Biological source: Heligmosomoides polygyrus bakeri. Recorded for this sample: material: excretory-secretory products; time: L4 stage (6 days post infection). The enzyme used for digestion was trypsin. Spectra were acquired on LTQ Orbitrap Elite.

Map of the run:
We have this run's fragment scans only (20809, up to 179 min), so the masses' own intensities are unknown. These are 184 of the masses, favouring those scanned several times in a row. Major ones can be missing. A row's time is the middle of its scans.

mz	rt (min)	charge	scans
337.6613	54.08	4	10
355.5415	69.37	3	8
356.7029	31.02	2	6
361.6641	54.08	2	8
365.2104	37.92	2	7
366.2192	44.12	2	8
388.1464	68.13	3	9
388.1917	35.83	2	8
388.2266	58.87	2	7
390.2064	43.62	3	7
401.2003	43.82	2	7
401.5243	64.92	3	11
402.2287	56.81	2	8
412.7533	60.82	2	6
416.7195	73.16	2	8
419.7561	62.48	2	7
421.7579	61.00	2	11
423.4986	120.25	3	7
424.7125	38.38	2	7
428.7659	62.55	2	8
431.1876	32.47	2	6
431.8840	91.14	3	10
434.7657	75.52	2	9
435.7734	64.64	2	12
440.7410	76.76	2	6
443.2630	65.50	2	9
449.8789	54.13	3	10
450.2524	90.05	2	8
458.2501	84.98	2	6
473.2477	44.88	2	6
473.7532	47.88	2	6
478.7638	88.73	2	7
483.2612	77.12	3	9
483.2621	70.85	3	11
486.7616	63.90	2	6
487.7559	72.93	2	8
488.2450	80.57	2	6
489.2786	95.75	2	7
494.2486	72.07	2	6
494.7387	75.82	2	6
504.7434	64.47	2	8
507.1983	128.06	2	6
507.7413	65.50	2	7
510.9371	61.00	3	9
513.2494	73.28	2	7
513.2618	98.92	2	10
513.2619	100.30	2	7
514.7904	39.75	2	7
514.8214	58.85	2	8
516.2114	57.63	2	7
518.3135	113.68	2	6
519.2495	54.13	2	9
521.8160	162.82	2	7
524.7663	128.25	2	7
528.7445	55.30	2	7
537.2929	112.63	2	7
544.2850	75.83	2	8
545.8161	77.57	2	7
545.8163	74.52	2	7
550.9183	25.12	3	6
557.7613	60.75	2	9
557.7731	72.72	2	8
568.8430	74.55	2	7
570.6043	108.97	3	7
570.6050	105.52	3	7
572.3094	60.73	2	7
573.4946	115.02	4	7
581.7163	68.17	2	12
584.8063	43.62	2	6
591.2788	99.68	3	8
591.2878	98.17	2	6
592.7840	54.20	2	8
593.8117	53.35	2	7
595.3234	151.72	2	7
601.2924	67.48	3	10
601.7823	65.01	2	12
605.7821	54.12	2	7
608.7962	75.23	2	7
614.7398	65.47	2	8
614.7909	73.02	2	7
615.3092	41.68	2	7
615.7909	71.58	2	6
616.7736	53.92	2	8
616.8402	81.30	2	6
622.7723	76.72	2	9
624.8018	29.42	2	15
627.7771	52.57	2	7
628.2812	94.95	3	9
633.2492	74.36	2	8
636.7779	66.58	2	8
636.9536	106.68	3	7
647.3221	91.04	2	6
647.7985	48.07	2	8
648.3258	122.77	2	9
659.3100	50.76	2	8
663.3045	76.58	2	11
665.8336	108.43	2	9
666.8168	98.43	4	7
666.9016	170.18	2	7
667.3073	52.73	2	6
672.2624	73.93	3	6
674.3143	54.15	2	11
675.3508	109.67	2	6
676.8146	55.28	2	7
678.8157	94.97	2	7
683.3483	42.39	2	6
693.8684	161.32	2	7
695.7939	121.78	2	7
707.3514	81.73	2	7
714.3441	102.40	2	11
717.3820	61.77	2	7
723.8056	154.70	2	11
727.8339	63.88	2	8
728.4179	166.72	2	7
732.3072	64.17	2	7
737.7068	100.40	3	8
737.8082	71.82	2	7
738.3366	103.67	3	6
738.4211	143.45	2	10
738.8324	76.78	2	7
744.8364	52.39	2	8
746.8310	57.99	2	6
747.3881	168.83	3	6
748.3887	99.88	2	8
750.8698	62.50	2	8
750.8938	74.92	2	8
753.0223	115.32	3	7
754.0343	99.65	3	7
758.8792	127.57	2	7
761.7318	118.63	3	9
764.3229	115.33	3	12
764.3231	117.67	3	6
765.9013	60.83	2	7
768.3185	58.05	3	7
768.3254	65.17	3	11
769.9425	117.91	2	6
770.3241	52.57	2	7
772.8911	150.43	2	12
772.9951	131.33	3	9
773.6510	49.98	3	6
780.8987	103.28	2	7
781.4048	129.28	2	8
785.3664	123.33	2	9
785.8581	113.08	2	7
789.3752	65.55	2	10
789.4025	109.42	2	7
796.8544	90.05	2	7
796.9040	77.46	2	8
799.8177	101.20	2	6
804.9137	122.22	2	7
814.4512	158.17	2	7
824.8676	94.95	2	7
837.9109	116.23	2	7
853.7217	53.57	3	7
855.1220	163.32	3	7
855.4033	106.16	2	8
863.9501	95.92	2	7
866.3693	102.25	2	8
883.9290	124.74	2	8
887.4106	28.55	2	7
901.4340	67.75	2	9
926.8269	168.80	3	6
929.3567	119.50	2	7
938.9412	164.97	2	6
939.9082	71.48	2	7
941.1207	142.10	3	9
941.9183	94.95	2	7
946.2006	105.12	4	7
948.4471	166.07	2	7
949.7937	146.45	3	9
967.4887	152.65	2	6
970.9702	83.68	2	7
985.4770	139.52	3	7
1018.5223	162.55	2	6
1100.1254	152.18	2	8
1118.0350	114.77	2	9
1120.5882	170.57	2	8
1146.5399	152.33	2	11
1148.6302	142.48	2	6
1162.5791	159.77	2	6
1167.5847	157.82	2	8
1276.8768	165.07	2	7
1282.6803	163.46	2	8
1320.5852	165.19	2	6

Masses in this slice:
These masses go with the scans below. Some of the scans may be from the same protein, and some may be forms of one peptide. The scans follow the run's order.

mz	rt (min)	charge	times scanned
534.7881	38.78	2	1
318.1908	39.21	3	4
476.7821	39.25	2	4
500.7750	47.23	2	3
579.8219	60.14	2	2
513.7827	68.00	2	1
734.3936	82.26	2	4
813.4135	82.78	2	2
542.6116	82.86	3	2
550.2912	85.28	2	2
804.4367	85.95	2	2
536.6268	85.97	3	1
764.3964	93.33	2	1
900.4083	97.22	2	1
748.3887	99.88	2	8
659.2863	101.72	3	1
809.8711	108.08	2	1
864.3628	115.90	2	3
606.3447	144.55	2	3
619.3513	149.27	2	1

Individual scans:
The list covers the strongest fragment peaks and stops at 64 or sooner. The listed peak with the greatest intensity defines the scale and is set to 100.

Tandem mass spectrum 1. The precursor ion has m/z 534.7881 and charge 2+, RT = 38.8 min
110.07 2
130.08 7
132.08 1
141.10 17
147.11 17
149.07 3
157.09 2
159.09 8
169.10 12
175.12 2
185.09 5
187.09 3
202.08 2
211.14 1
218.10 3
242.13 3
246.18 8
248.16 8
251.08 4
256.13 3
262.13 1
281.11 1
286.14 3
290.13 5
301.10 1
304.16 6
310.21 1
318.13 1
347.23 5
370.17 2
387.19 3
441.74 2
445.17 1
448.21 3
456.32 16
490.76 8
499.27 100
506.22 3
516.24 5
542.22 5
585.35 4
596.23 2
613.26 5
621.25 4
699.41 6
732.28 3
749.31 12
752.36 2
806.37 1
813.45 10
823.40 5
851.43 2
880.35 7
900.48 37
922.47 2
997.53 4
Peak assignments: {"147.11": "y1 +K", "456.32": "y4 +PLV", "699.41": "y6 +NE", "813.45": "y7 +N", "900.48": "y8 +S", "997.53": "y9 +P", "499.27": "y9²⁺", "169.10": "b2 +AP", "256.13": "b3 +S", "370.17": "b4 +N", "613.26": "b6 +NE", "823.40": "b8 +PL", "922.47": "b9 +V", "441.74": "y8-H2O²⁺", "490.76": "y9-NH3²⁺", "596.23": "b6-NH3", "806.37": "b8-NH3", "141.10": "a2", "185.09": "int. PS", "202.08": "int. SN", "310.21": "int. PLV", "445.17": "int. SNNE", "542.22": "int. PSNNE"}
Best match: APSNNEPLVK - 0.99

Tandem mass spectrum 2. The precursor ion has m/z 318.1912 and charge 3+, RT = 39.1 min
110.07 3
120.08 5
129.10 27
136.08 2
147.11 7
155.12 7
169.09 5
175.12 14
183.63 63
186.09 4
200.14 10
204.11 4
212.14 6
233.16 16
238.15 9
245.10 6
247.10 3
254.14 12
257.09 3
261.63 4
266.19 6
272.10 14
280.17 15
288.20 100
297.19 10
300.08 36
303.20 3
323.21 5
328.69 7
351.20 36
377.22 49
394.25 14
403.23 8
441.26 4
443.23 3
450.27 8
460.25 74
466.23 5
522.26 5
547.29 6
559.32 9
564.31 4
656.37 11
Peak assignments: {"175.12": "y1 +R", "288.20": "y2 +L", "403.23": "y3 +D", "460.25": "y4 +G", "559.32": "y5 +V", "280.17": "y5²⁺", "656.37": "y6 +P", "328.69": "y6²⁺", "377.22": "y7²⁺ +P", "441.26": "y8²⁺ +K", "200.14": "b2 +AK", "297.19": "b3 +P", "394.25": "b4 +P", "443.23": "y4-NH3", "238.15": "b5-H2O²⁺", "323.21": "int. KPP", "351.20": "int. PPVG", "466.23": "int. PPVGD"}
Best match: AKPPVGDLR - 0.99

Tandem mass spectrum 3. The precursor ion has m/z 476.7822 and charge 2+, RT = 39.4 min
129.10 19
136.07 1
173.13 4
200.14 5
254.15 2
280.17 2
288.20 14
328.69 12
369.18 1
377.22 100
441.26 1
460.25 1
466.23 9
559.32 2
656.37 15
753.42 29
Same neutral mass as scan 2, in a different charge state and at about the same time. The peaks in common include that scan's y2, y4, y5, y5²⁺, y6, y6²⁺, y7²⁺ and y8²⁺.
Peak assignments: {"288.20": "y2 +LR", "460.25": "y4 +GD", "559.32": "y5 +V", "280.17": "y5²⁺", "656.37": "y6 +P", "328.69": "y6²⁺", "753.42": "y7 +P", "377.22": "y7²⁺", "441.26": "y8²⁺ +K", "200.14": "b2 +AK", "254.15": "int. PVG", "369.18": "int. PVGD", "466.23": "int. PPVGD"}
Best match: AKPPVGDLR - 0.99

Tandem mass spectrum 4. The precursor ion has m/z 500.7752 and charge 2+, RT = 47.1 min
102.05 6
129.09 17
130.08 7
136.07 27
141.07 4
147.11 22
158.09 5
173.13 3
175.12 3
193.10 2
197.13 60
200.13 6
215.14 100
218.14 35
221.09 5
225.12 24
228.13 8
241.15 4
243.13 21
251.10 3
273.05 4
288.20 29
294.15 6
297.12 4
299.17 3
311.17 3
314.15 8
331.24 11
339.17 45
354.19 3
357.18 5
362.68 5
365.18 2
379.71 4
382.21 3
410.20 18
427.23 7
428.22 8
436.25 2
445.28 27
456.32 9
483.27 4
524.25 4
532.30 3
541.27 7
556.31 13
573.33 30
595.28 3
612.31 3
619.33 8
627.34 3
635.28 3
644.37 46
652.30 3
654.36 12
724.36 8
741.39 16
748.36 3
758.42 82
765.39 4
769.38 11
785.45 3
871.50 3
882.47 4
Peak assignments: {"147.11": "y1 +K", "331.24": "y3 +LA", "445.28": "y4 +N", "573.33": "y5 +Q", "644.37": "y6 +A", "758.42": "y7 +N", "379.71": "y7²⁺", "871.50": "y8 +L", "436.25": "y8²⁺", "243.13": "b2 +EL", "357.18": "b3 +N", "428.22": "b4 +A", "130.08": "y1-NH3", "556.31": "y5-NH3", "627.34": "y6-NH3", "741.39": "y7-NH3", "225.12": "b2-H2O", "339.17": "b3-H2O", "410.20": "b4-H2O", "652.30": "b6-H2O", "765.39": "b7-H2O", "102.05": "a1", "215.14": "a2", "228.13": "int. LN", "299.17": "int. LNA", "314.15": "int. NAQ", "427.23": "int. LNAQ"}
Best match: ELNAQNLAK - 0.99

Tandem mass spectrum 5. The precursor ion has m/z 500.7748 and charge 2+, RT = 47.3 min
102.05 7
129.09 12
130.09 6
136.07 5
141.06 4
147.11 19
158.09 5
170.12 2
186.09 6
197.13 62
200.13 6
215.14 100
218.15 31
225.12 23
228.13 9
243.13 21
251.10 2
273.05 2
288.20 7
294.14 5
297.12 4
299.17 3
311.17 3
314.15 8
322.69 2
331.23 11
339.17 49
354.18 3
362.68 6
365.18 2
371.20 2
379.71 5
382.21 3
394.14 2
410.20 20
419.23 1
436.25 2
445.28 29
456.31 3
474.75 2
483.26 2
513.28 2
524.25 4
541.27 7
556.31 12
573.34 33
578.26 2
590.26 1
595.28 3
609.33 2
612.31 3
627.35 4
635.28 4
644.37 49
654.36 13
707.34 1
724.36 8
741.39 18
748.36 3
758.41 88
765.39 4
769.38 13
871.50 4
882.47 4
Same precursor as scan 4 and at about the same time. Recurring here: that scan's y3, y4, y5, y6, y7, y7²⁺, y8 and y8²⁺.
Peak assignments: {"147.11": "y1 +K", "218.15": "y2 +A", "331.23": "y3 +L", "445.28": "y4 +N", "573.34": "y5 +Q", "644.37": "y6 +A", "322.69": "y6²⁺", "758.41": "y7 +N", "379.71": "y7²⁺", "871.50": "y8 +L", "436.25": "y8²⁺", "130.09": "y1-NH3", "556.31": "y5-NH3", "627.35": "y6-NH3", "741.39": "y7-NH3", "371.20": "y7-NH3²⁺", "225.12": "b2-H2O", "339.17": "b3-H2O", "410.20": "b4-H2O", "765.39": "b7-H2O", "102.05": "a1", "215.14": "a2", "158.09": "int. NA-CO", "186.09": "int. NA", "228.13": "int. LN", "299.17": "int. LNA", "314.15": "int. NAQ"}
Best match: ELNAQNLAK - 0.99

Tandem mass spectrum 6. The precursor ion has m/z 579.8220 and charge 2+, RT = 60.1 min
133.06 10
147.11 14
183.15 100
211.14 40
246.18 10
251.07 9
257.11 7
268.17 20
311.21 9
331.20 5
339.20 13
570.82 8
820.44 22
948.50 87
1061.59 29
Peak assignments: {"147.11": "y1 +K", "820.44": "y8", "948.50": "y10 +GA", "1061.59": "y11 +L", "211.14": "b2 +PL", "268.17": "b3 +G", "339.20": "b4 +A", "183.15": "a2", "311.21": "a4", "570.82": "parent-H2O²⁺"}
Best match: PLGATSGDTLVK - 0.99

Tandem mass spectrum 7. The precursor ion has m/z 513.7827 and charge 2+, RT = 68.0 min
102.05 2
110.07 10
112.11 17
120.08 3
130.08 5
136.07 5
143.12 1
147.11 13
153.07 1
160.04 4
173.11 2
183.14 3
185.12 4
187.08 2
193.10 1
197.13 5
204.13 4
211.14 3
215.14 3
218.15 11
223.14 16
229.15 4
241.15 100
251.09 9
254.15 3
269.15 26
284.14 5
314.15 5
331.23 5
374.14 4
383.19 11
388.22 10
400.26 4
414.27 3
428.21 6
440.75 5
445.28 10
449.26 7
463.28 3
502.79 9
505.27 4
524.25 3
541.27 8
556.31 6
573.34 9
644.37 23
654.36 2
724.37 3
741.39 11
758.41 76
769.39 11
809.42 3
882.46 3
Against scan 4, the neutral mass is about 26.01 Da heavier. Shared peaks include scan 4's y1, y3, y4, y5, y6 and y7. Moved by the same mass: scan 4's b2 to 269.15, b3 to 383.19.
Peak assignments: {"147.11": "y1 +K", "218.15": "y2 +A", "331.23": "y3 +L", "445.28": "y4 +N", "223.14": "y4²⁺", "573.34": "y5 +Q", "644.37": "y6 +A", "758.41": "y7 +N", "269.15": "b2 +[Delta:H(2)C(2)]-EL", "383.19": "b3 +N", "809.42": "b7", "130.08": "y1-NH3", "556.31": "y5-NH3", "741.39": "y7-NH3", "241.15": "a2", "505.27": "parent-NH3²⁺", "314.15": "int. NAQ", "102.05": "immonium E"}
Best match: [Delta:H(2)C(2)]-ELNAQNLAK - 0.85

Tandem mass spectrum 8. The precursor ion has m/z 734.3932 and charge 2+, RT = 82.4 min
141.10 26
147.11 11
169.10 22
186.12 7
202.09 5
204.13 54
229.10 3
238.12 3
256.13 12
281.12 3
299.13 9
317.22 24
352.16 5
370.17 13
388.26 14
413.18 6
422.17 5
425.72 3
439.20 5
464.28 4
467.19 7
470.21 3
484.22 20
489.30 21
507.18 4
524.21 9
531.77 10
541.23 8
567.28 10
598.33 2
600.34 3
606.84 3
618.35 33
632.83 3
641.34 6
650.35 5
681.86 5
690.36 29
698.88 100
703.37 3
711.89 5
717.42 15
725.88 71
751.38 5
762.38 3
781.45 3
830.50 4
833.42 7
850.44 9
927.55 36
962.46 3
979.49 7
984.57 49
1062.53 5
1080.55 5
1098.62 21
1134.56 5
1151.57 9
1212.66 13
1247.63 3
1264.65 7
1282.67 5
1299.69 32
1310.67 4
Peak assignments: {"147.11": "y1 +K", "204.13": "y2 +G", "317.22": "y3 +L", "388.26": "y4 +A", "489.30": "y5 +T", "618.35": "y6 +E", "717.42": "y7 +V", "830.50": "y8 +L", "927.55": "y9 +P", "464.28": "y9²⁺", "984.57": "y10 +G", "1098.62": "y11 +N", "1212.66": "y12 +N", "606.84": "y12²⁺", "1299.69": "y13 +S", "650.35": "y13²⁺", "698.88": "y14²⁺ +P", "169.10": "b2 +AP", "256.13": "b3 +S", "370.17": "b4 +N", "484.22": "b5 +N", "541.23": "b6 +G", "751.38": "b8 +PL", "850.44": "b9 +V", "979.49": "b10 +E", "1151.57": "b12 +TA", "1264.65": "b13 +L", "186.12": "y2-H2O", "600.34": "y6-H2O", "598.33": "y12-NH3²⁺", "1282.67": "y13-NH3", "641.34": "y13-H2O²⁺", "690.36": "y14-NH3²⁺", "238.12": "b3-H2O", "352.16": "b4-H2O", "467.19": "b5-NH3", "524.21": "b6-NH3", "833.42": "b9-NH3", "962.46": "b10-NH3", "1062.53": "b11-H2O", "1247.63": "b13-NH3", "141.10": "a2", "725.88": "parent-NH3²⁺", "413.18": "int. PSNN"}
Best match: APSNNGPLVETALGK - 0.99

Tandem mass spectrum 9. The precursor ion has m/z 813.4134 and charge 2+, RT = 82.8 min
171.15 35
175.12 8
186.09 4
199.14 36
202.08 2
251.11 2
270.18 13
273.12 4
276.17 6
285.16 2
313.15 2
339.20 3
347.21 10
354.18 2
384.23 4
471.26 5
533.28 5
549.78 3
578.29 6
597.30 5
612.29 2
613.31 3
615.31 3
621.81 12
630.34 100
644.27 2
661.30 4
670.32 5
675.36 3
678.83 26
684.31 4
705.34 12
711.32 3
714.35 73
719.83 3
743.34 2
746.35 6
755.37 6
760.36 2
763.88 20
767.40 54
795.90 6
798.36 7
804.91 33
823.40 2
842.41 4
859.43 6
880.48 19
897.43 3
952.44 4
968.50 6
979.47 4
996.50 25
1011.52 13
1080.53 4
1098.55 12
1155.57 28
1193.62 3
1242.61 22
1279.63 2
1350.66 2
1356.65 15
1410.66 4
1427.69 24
Peak assignments: {"175.12": "y1 +R", "276.17": "y2 +T", "347.21": "y3 +A", "533.28": "y4 +W", "630.34": "y5 +P", "767.40": "y6 +H", "880.48": "y7 +I", "1011.52": "y8 +M", "1098.55": "y9 +S", "549.78": "y9²⁺", "1155.57": "y10 +G", "578.29": "y10²⁺", "1242.61": "y11 +S", "621.81": "y11²⁺", "1356.65": "y12 +N", "678.83": "y12²⁺", "1427.69": "y13 +A", "714.35": "y13²⁺", "763.88": "y14²⁺ +V", "199.14": "b2 +VV", "270.18": "b3 +A", "471.26": "b5 +NS", "615.31": "b7 +GS", "746.35": "b8 +M", "859.43": "b9 +I", "996.50": "b10 +H", "1279.63": "b12 +PW", "1350.66": "b13 +A", "613.31": "y5-NH3", "670.32": "y12-NH3²⁺", "1410.66": "y13-NH3", "705.34": "y13-H2O²⁺", "755.37": "y14-NH3²⁺", "597.30": "b7-H2O", "842.41": "b9-NH3", "979.47": "b10-NH3", "171.15": "a2", "968.50": "a10", "804.91": "parent-NH3²⁺", "186.09": "int. AN", "202.08": "int. NS", "273.12": "int. ANS", "285.16": "int. VAN"}
Best match: VVANSGSMIHPWATR - 0.99

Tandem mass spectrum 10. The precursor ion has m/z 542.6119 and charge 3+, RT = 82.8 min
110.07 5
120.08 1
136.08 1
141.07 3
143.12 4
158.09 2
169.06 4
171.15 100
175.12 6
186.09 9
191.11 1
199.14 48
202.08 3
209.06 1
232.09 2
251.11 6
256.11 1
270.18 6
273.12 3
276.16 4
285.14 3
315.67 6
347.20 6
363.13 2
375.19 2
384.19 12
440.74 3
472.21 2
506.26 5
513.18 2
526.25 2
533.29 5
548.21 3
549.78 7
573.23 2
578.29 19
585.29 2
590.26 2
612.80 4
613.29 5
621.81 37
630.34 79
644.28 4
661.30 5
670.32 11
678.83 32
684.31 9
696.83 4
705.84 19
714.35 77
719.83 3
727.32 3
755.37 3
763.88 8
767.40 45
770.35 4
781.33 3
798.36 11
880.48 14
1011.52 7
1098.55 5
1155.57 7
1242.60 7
Same neutral mass as scan 9, in a different charge state and at about the same time. The peaks in common include that scan's y9²⁺, y10, y10²⁺, y11, y11²⁺, y12²⁺, y13²⁺ and y14²⁺.
Peak assignments: {"175.12": "y1 +R", "347.20": "y3 +AT", "533.29": "y4 +W", "630.34": "y5 +P", "315.67": "y5²⁺", "767.40": "y6 +H", "880.48": "y7 +I", "440.74": "y7²⁺", "1011.52": "y8 +M", "506.26": "y8²⁺", "1098.55": "y9 +S", "549.78": "y9²⁺", "1155.57": "y10 +G", "578.29": "y10²⁺", "1242.60": "y11 +S", "621.81": "y11²⁺", "678.83": "y12²⁺ +N", "714.35": "y13²⁺ +A", "763.88": "y14²⁺ +V", "199.14": "b2 +VV", "270.18": "b3 +A", "158.09": "y1-NH3", "612.80": "y11-H2O²⁺", "613.29": "y11-NH3²⁺", "670.32": "y12-NH3²⁺", "705.84": "y13-NH3²⁺", "755.37": "y14-NH3²⁺", "171.15": "a2", "186.09": "int. AN", "202.08": "int. NS", "232.09": "int. SGS", "273.12": "int. ANS", "363.13": "int. SGSM", "110.07": "immonium H"}
Best match: VVANSGSMIHPWATR - 0.99

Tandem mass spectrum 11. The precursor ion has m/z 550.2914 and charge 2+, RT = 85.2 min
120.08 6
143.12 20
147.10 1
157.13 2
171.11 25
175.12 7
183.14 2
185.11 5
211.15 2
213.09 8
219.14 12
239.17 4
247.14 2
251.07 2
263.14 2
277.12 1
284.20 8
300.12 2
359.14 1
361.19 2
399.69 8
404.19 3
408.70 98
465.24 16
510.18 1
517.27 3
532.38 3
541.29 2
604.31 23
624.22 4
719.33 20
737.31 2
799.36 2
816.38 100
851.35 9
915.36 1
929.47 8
Peak assignments: {"175.12": "y1 +R", "404.19": "y3 +ND", "517.27": "y4 +L", "604.31": "y5 +S", "719.33": "y6 +D", "816.38": "y7 +P", "408.70": "y7²⁺", "929.47": "y8 +L", "465.24": "y8²⁺", "171.11": "b2 +GI", "284.20": "b3 +L", "799.36": "y7-NH3", "399.69": "y7-H2O²⁺", "143.12": "a2", "541.29": "parent-H2O²⁺", "300.12": "int. PDS"}
Best match: GILPDSLNDR - 0.99

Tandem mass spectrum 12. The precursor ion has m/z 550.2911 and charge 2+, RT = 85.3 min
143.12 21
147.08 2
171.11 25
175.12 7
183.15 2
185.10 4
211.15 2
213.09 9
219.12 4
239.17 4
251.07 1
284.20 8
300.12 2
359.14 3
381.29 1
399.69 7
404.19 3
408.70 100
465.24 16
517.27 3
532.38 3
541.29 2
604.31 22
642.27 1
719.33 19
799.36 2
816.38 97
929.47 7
Same precursor as scan 11 and at about the same time. Shared peaks include scan 11's y3, y4, y5, y6, y7, y7²⁺, y8 and y8²⁺.
Peak assignments: {"175.12": "y1 +R", "404.19": "y3 +ND", "517.27": "y4 +L", "604.31": "y5 +S", "719.33": "y6 +D", "816.38": "y7 +P", "408.70": "y7²⁺", "929.47": "y8 +L", "465.24": "y8²⁺", "171.11": "b2 +GI", "284.20": "b3 +L", "799.36": "y7-NH3", "399.69": "y7-H2O²⁺", "143.12": "a2", "541.29": "parent-H2O²⁺", "213.09": "int. PD", "300.12": "int. PDS", "642.27": "int. PDSLND"}
Best match: GILPDSLNDR - 0.99

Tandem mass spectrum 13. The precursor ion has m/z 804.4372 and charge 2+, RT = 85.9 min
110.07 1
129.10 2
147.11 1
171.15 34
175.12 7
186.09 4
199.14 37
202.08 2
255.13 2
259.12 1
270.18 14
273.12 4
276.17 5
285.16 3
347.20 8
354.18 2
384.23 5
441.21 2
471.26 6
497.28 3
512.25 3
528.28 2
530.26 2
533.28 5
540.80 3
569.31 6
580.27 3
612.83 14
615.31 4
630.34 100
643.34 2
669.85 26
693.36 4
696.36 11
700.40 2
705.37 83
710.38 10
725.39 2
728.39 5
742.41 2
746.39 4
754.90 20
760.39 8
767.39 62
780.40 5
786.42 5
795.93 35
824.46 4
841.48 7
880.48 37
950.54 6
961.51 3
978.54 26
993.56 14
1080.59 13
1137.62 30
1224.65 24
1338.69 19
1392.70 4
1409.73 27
Peak assignments: {"175.12": "y1 +R", "276.17": "y2 +T", "347.20": "y3 +A", "533.28": "y4 +W", "630.34": "y5 +P", "767.39": "y6 +H", "880.48": "y7 +I", "993.56": "y8 +I", "497.28": "y8²⁺", "1080.59": "y9 +S", "540.80": "y9²⁺", "1137.62": "y10 +G", "569.31": "y10²⁺", "1224.65": "y11 +S", "612.83": "y11²⁺", "1338.69": "y12 +N", "669.85": "y12²⁺", "1409.73": "y13 +A", "705.37": "y13²⁺", "754.90": "y14²⁺ +V", "199.14": "b2 +VV", "270.18": "b3 +A", "471.26": "b5 +NS", "528.28": "b6 +G", "615.31": "b7 +S", "728.39": "b8 +I", "841.48": "b9 +I", "978.54": "b10 +H", "1392.70": "y13-NH3", "696.36": "y13-H2O²⁺", "746.39": "y14-NH3²⁺", "710.38": "b8-H2O", "824.46": "b9-NH3", "961.51": "b10-NH3", "171.15": "a2", "700.40": "a8", "950.54": "a10", "795.93": "parent-NH3²⁺", "186.09": "int. AN", "202.08": "int. NS", "273.12": "int. ANS", "285.16": "int. VAN", "110.07": "immonium H"}
Best match: VVANSGSIIHPWATR - 0.99

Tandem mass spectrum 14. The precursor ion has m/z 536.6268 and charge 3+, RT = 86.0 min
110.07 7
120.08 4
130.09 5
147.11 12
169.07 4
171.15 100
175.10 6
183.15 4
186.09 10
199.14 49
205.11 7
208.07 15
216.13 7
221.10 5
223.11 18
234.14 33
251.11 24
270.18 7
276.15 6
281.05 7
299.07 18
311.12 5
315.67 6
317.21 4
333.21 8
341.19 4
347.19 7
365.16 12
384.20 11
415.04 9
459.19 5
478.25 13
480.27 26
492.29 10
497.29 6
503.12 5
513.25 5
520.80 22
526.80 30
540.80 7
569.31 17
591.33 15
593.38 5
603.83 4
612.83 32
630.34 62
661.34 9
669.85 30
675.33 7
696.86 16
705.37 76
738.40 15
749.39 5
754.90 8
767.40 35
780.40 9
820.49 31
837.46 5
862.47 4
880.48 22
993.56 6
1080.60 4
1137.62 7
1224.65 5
Same neutral mass as scan 13, at another charge and at about the same time. Shared peaks include that scan's y9²⁺, y10, y10²⁺, y11, y11²⁺, y12²⁺, y13²⁺ and y14²⁺.
Peak assignments: {"630.34": "y5", "315.67": "y5²⁺", "767.40": "y6 +H", "384.20": "y6²⁺", "880.48": "y7 +I", "993.56": "y8 +I", "497.29": "y8²⁺", "1080.60": "y9 +S", "540.80": "y9²⁺", "1137.62": "y10 +G", "569.31": "y10²⁺", "1224.65": "y11 +S", "612.83": "y11²⁺", "669.85": "y12²⁺ +N", "705.37": "y13²⁺ +A", "754.90": "y14²⁺ +V", "199.14": "b2 +VV", "270.18": "b3 +A", "749.39": "y6-H2O", "862.47": "y7-H2O", "603.83": "y11-H2O²⁺", "661.34": "y12-NH3²⁺", "696.86": "y13-NH3²⁺", "171.15": "a2", "186.09": "int. AN", "110.07": "immonium H"}
Best match: VVANSGSIIHPWATR - 0.99

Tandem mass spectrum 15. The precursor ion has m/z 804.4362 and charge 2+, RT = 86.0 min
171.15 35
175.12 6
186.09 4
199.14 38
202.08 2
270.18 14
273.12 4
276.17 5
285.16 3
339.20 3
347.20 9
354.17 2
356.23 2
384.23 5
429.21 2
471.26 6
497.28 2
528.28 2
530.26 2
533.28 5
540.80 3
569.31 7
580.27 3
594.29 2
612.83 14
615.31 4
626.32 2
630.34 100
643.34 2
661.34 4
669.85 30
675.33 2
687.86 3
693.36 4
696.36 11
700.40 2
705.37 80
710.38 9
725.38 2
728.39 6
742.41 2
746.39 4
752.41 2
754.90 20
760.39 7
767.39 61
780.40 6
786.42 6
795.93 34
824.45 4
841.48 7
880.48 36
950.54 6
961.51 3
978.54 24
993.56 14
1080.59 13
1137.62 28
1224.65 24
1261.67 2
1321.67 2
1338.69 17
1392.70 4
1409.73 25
The same neutral mass as scan 14, in a different charge state and at about the same time. Recurring here: scan 14's y9²⁺, y10, y10²⁺, y11, y11²⁺, y12²⁺, y13²⁺ and y14²⁺.
Peak assignments: {"175.12": "y1 +R", "276.17": "y2 +T", "347.20": "y3 +A", "533.28": "y4 +W", "630.34": "y5 +P", "767.39": "y6 +H", "880.48": "y7 +I", "993.56": "y8 +I", "1080.59": "y9 +S", "540.80": "y9²⁺", "1137.62": "y10 +G", "569.31": "y10²⁺", "1224.65": "y11 +S", "612.83": "y11²⁺", "1338.69": "y12 +N", "669.85": "y12²⁺", "1409.73": "y13 +A", "705.37": "y13²⁺", "754.90": "y14²⁺ +V", "199.14": "b2 +VV", "270.18": "b3 +A", "471.26": "b5 +NS", "528.28": "b6 +G", "615.31": "b7 +S", "728.39": "b8 +I", "841.48": "b9 +I", "978.54": "b10 +H", "1261.67": "b12 +PW", "1321.67": "y12-NH3", "661.34": "y12-NH3²⁺", "1392.70": "y13-NH3", "696.36": "y13-H2O²⁺", "746.39": "y14-NH3²⁺", "710.38": "b8-H2O", "824.45": "b9-NH3", "961.51": "b10-NH3", "171.15": "a2", "700.40": "a8", "950.54": "a10", "795.93": "parent-NH3²⁺", "186.09": "int. AN", "202.08": "int. NS", "273.12": "int. ANS", "285.16": "int. VAN"}
Best match: VVANSGSIIHPWATR - 0.99

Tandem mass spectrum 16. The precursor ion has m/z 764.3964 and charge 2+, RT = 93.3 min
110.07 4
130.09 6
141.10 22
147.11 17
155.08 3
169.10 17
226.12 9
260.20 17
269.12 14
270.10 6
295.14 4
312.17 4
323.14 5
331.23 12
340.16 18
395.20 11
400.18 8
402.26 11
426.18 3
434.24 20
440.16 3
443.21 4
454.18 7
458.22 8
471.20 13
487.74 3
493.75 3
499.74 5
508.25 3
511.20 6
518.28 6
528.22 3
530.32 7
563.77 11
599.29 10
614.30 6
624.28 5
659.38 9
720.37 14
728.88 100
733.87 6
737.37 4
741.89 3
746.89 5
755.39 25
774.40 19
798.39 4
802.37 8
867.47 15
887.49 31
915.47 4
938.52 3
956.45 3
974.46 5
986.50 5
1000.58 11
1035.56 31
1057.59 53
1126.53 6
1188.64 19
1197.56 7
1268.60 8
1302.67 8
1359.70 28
Peak assignments: {"147.11": "y1 +K", "260.20": "y2 +L", "331.23": "y3 +A", "659.38": "y6 +Q[Deamidated]QA", "774.40": "y7 +D", "887.49": "y8 +L", "1000.58": "y9 +L", "1057.59": "y10 +G", "1188.64": "y11 +M", "1302.67": "y12 +N", "1359.70": "y13 +G", "728.88": "y14²⁺ +P", "169.10": "b2 +AP", "226.12": "b3 +G", "340.16": "b4 +N", "471.20": "b5 +M", "528.22": "b6 +G", "1126.53": "b11", "1197.56": "b12 +A", "1268.60": "b13 +A", "130.09": "y1-NH3", "720.37": "y14-NH3²⁺", "323.14": "b4-NH3", "454.18": "b5-NH3", "511.20": "b6-NH3", "624.28": "b7-NH3", "737.37": "b8-NH3", "141.10": "a2", "312.17": "a4", "443.21": "a5", "755.39": "parent-H2O²⁺", "155.08": "int. PG", "269.12": "int. PGN"}
Best match: APGNMGLLDQ[Deamidated]QAALK - 0.70; alternatively APGNMGLLDQQ[Deamidated]AALK - 0.30
The fragments leave the site open.

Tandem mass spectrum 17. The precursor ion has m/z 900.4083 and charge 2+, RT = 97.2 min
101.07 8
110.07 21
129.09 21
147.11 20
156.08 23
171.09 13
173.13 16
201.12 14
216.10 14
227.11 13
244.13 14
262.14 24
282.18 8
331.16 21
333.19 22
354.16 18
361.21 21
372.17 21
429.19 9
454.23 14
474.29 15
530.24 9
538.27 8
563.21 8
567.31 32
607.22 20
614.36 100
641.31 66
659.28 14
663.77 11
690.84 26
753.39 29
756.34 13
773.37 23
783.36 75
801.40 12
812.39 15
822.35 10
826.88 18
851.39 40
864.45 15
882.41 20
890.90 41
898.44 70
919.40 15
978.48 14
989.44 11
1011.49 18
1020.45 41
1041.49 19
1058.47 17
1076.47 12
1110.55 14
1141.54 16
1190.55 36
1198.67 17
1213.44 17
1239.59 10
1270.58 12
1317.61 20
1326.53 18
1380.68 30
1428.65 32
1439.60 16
Peak assignments: {"147.11": "y1 +K", "864.45": "y8", "1011.49": "y9 +M[Oxidation]", "1110.55": "y10 +V", "1239.59": "y11 +E", "201.12": "b2 +SL", "173.13": "a2", "890.90": "parent-NH3²⁺"}
Best match: SLGDGEEVM[Oxidation]FDVVEGAK with an M+2 precursor - 0.60

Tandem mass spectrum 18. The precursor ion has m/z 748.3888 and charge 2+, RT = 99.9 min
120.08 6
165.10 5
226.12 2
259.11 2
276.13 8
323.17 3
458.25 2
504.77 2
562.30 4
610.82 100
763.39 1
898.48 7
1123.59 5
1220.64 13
Peak assignments: {"458.25": "y3 +PWR", "898.48": "y7", "1123.59": "y9 +PQ", "562.30": "y9²⁺", "1220.64": "y10 +P", "610.82": "y10²⁺", "276.13": "b2 +FQ", "504.77": "y8-H2O²⁺", "259.11": "b2-NH3", "226.12": "int. QP", "323.17": "int. QPP", "120.08": "immonium F"}
Best match: FQPPQPITEPWR - 0.90

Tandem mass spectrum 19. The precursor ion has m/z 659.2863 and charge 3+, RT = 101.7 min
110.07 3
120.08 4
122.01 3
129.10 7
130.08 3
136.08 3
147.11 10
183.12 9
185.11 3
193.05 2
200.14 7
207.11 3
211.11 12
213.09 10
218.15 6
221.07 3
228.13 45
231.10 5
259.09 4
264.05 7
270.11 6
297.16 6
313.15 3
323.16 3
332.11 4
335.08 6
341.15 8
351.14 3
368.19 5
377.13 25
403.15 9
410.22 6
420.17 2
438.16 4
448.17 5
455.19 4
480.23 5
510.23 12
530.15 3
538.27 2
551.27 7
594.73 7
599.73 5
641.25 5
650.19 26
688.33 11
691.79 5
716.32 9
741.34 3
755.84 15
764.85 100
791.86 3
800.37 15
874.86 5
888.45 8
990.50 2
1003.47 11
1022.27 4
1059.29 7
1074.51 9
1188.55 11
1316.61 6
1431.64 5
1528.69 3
Peak assignments: {"147.11": "y1 +K", "218.15": "y2 +A", "480.23": "y4 +C[Methylthio]L", "551.27": "y5 +A", "688.33": "y6 +H", "888.45": "y8 +SI", "1003.47": "y9 +D", "1074.51": "y10 +A", "1188.55": "y11 +N", "1316.61": "y13 +GA", "1431.64": "y14 +D", "716.32": "y14²⁺", "1528.69": "y15 +P", "764.85": "y15²⁺", "800.37": "y16²⁺ +A", "874.86": "y17²⁺ +C[Methylthio]", "228.13": "b2 +LN", "377.13": "b3 +C[Methylthio]", "448.17": "b4 +A", "755.84": "y15-H2O²⁺", "211.11": "b2-NH3", "200.14": "a2", "420.17": "a4", "264.05": "int. NC[Methylthio]", "270.11": "int. PDG", "335.08": "int. NC[Methylthio]A", "341.15": "int. APDG", "455.19": "int. PDGAN", "110.07": "immonium H"}
Best match: LNC[Methylthio]APDGANADSIHAC[Methylthio]LAK - 0.99

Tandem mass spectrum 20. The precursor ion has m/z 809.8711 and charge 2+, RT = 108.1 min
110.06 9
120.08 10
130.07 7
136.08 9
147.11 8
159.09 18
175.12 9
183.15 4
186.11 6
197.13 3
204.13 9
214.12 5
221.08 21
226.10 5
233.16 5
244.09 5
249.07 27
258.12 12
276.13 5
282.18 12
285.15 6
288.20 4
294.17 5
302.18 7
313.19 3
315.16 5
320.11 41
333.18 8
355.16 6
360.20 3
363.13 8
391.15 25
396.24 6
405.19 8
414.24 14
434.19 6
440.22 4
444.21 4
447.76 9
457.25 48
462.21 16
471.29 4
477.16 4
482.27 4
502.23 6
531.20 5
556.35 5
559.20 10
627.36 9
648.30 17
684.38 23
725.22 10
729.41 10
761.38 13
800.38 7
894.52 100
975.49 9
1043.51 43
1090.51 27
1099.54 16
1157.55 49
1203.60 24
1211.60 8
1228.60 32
Peak assignments: {"175.12": "y1 +R", "360.20": "y3 +GQ", "457.25": "y4 +P", "627.36": "y6 +GL", "684.38": "y7 +G", "894.52": "y9 +PL", "447.76": "y9²⁺", "1043.51": "y10 +C[Methylthio]", "1157.55": "y11 +N", "1228.60": "y12 +A", "249.07": "b2 +C[Methylthio]V", "320.11": "b3 +A", "391.15": "b4 +A", "725.22": "b7 +ANC[Methylthio]", "440.22": "y4-NH3", "559.20": "b6-NH3", "221.08": "a2", "214.12": "int. AAA", "313.19": "int. VAAA"}
Best match: C[Methylthio]VAAANC[Methylthio]PLGGLPGQR - 0.99

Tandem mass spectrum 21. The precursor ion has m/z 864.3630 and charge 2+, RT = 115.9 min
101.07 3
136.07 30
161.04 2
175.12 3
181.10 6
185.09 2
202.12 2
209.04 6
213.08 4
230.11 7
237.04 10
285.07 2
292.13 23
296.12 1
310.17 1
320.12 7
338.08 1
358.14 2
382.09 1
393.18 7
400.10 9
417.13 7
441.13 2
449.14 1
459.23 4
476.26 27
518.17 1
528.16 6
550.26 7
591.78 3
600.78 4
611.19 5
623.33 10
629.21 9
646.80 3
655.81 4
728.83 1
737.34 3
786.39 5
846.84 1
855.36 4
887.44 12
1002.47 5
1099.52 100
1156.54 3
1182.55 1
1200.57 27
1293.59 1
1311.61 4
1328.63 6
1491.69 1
Peak assignments: {"175.12": "y1 +R", "476.26": "y4 +PGF", "623.33": "y5 +F", "786.39": "y6 +Y", "887.44": "y7 +T", "1002.47": "y8 +D", "1099.52": "y9 +P", "550.26": "y9²⁺", "1200.57": "y10 +T", "1328.63": "y11 +Q", "1491.69": "y12 +Y", "237.04": "b2 +SC[Methylthio]", "400.10": "b3 +Y", "528.16": "b4 +Q", "629.21": "b5 +T", "459.23": "y4-NH3", "1182.55": "y10-H2O", "591.78": "y10-H2O²⁺", "1311.61": "y11-NH3", "655.81": "y11-H2O²⁺", "737.34": "y12-H2O²⁺", "382.09": "b3-H2O", "611.19": "b5-H2O", "209.04": "a2", "855.36": "parent-H2O²⁺", "185.09": "int. PD-CO", "202.12": "int. QT-CO", "213.08": "int. PD", "230.11": "int. QT", "292.13": "int. YQ", "393.18": "int. YQT", "441.13": "int. C[Methylthio]YQ", "101.07": "immonium Q", "136.07": "immonium Y"}
Best match: SC[Methylthio]YQTPDTYFPGFR - 0.99

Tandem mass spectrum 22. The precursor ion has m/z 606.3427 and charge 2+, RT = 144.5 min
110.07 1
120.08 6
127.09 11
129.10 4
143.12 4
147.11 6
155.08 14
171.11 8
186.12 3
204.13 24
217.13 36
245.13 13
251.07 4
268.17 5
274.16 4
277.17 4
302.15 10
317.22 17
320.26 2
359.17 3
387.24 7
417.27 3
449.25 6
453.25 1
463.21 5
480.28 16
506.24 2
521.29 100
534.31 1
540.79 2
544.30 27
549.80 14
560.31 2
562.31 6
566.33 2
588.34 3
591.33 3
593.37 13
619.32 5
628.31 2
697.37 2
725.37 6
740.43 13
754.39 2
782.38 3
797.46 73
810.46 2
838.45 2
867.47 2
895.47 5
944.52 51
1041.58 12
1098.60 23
Peak assignments: {"147.11": "y1 +K", "204.13": "y2 +G", "317.22": "y3 +L", "480.28": "y4 +Y", "593.37": "y5 +L", "740.43": "y6 +F", "797.46": "y7 +G", "944.52": "y8 +F", "1041.58": "y9 +P", "521.29": "y9²⁺", "1098.60": "y10 +G", "549.80": "y10²⁺", "171.11": "b2 +LG", "268.17": "b3 +P", "619.32": "b6 +FGF", "895.47": "b8 +LY", "129.10": "y1-H2O", "186.12": "y2-H2O", "143.12": "a2", "591.33": "a6", "867.47": "a8", "127.09": "int. GP-CO", "155.08": "int. GP", "217.13": "int. PF-CO", "245.13": "int. PF", "302.15": "int. GPF", "359.17": "int. GPFG", "725.37": "int. PFGFLY", "120.08": "immonium F"}
Best match: LGPFGFLYLGK - 0.99

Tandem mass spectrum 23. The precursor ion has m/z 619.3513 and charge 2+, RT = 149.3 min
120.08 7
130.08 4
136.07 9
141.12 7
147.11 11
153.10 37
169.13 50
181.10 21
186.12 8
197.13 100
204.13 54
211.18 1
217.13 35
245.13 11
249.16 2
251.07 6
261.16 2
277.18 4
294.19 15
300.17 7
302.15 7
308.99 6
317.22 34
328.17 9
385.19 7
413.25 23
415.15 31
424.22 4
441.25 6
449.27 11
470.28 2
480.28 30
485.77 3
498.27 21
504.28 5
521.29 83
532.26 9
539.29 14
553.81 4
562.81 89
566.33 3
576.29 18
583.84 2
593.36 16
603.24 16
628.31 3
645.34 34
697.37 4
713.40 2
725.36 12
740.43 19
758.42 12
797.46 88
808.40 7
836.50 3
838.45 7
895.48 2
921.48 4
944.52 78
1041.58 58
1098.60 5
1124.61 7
Compared with scan 22, this peptide measures about 26.02 Da heavier. The peaks in common include scan 22's y4, y5, y6, y7, y8, y9, y9²⁺ and y10. Shifted by that mass: scan 22's b2 to 197.13, b6 to 645.34, b8 to 921.48.
Peak assignments: {"147.11": "y1 +K", "204.13": "y2 +G", "317.22": "y3 +L", "480.28": "y4 +Y", "593.36": "y5 +L", "740.43": "y6 +F", "797.46": "y7 +G", "944.52": "y8 +F", "1041.58": "y9 +P", "521.29": "y9²⁺", "1098.60": "y10 +G", "197.13": "b2 +[Delta:H(2)C(2)]-LG", "441.25": "b4 +PF", "498.27": "b5 +G", "645.34": "b6 +F", "758.42": "b7 +L", "921.48": "b8 +Y", "186.12": "y2-H2O", "169.13": "a2", "413.25": "a4", "470.28": "a5", "217.13": "int. PF-CO", "245.13": "int. PF", "261.16": "int. FL", "302.15": "int. GPF", "424.22": "int. FLY", "725.36": "int. PFGFLY", "120.08": "immonium F"}
Best match: [Delta:H(2)C(2)]-LGPFGFLYLGK - 0.75

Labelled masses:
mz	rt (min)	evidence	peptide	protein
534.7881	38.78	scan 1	APSNNEPLVK	a variant or close relative of ACE-3
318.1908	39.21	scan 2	AKPPVGDLR	ACE-3
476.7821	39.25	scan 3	AKPPVGDLR	ACE-3
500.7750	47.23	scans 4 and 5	ELNAQNLAK	ACE-3
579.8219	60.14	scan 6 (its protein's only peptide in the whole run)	PLGATSGDTLVK	Ubiquitin carboxyl-terminal hydrolase (A0A3P8CUZ9) (rests on one peptide)
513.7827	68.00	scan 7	[Delta:H(2)C(2)]-ELNAQNLAK	ACE-3
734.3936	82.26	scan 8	APSNNGPLVETALGK	ACE-3
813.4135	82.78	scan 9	VVANSGSMIHPWATR	a variant or close relative of ACE-3
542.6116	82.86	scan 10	VVANSGSMIHPWATR	a variant or close relative of ACE-3
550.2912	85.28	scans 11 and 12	GILPDSLNDR	ACE-3
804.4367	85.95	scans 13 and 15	VVANSGSIIHPWATR	ACE-3
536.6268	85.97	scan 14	VVANSGSIIHPWATR	ACE-3
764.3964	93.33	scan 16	APGNMGLLDQ[Deamidated]QAALK (site uncertain)	ACE-3
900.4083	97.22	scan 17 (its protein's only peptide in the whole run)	SLGDGEEVM[Oxidation]FDVVEGAK with an M+2 precursor (uncertain)	CSD_1 domain-containing protein (A0A183FJ19), if the peptide is right (rests on one peptide)
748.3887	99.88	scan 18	FQPPQPITEPWR	ACE-3
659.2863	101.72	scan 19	LNC[Methylthio]APDGANADSIHAC[Methylthio]LAK	a variant or close relative of ACE-3
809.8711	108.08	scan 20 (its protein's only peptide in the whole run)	C[Methylthio]VAAANC[Methylthio]PLGGLPGQR	EB domain-containing protein (A0A8L8L0Q2) (rests on one peptide)
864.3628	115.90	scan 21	SC[Methylthio]YQTPDTYFPGFR	ACE-3
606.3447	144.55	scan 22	LGPFGFLYLGK	ACE-3
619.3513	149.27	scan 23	[Delta:H(2)C(2)]-LGPFGFLYLGK (uncertain)	ACE-3, if the peptide is right

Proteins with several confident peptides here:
- Scans 1, 2, 3, 4, 5, 7, 8, 9, 10, 11, 12, 13, 14, 15, 16, 18, 19, 21 and 22: 12 peptides of Carboxylic ester hydrolase (ACE-3, F6LW95) or of its close relatives. Scan 23 may belong here too.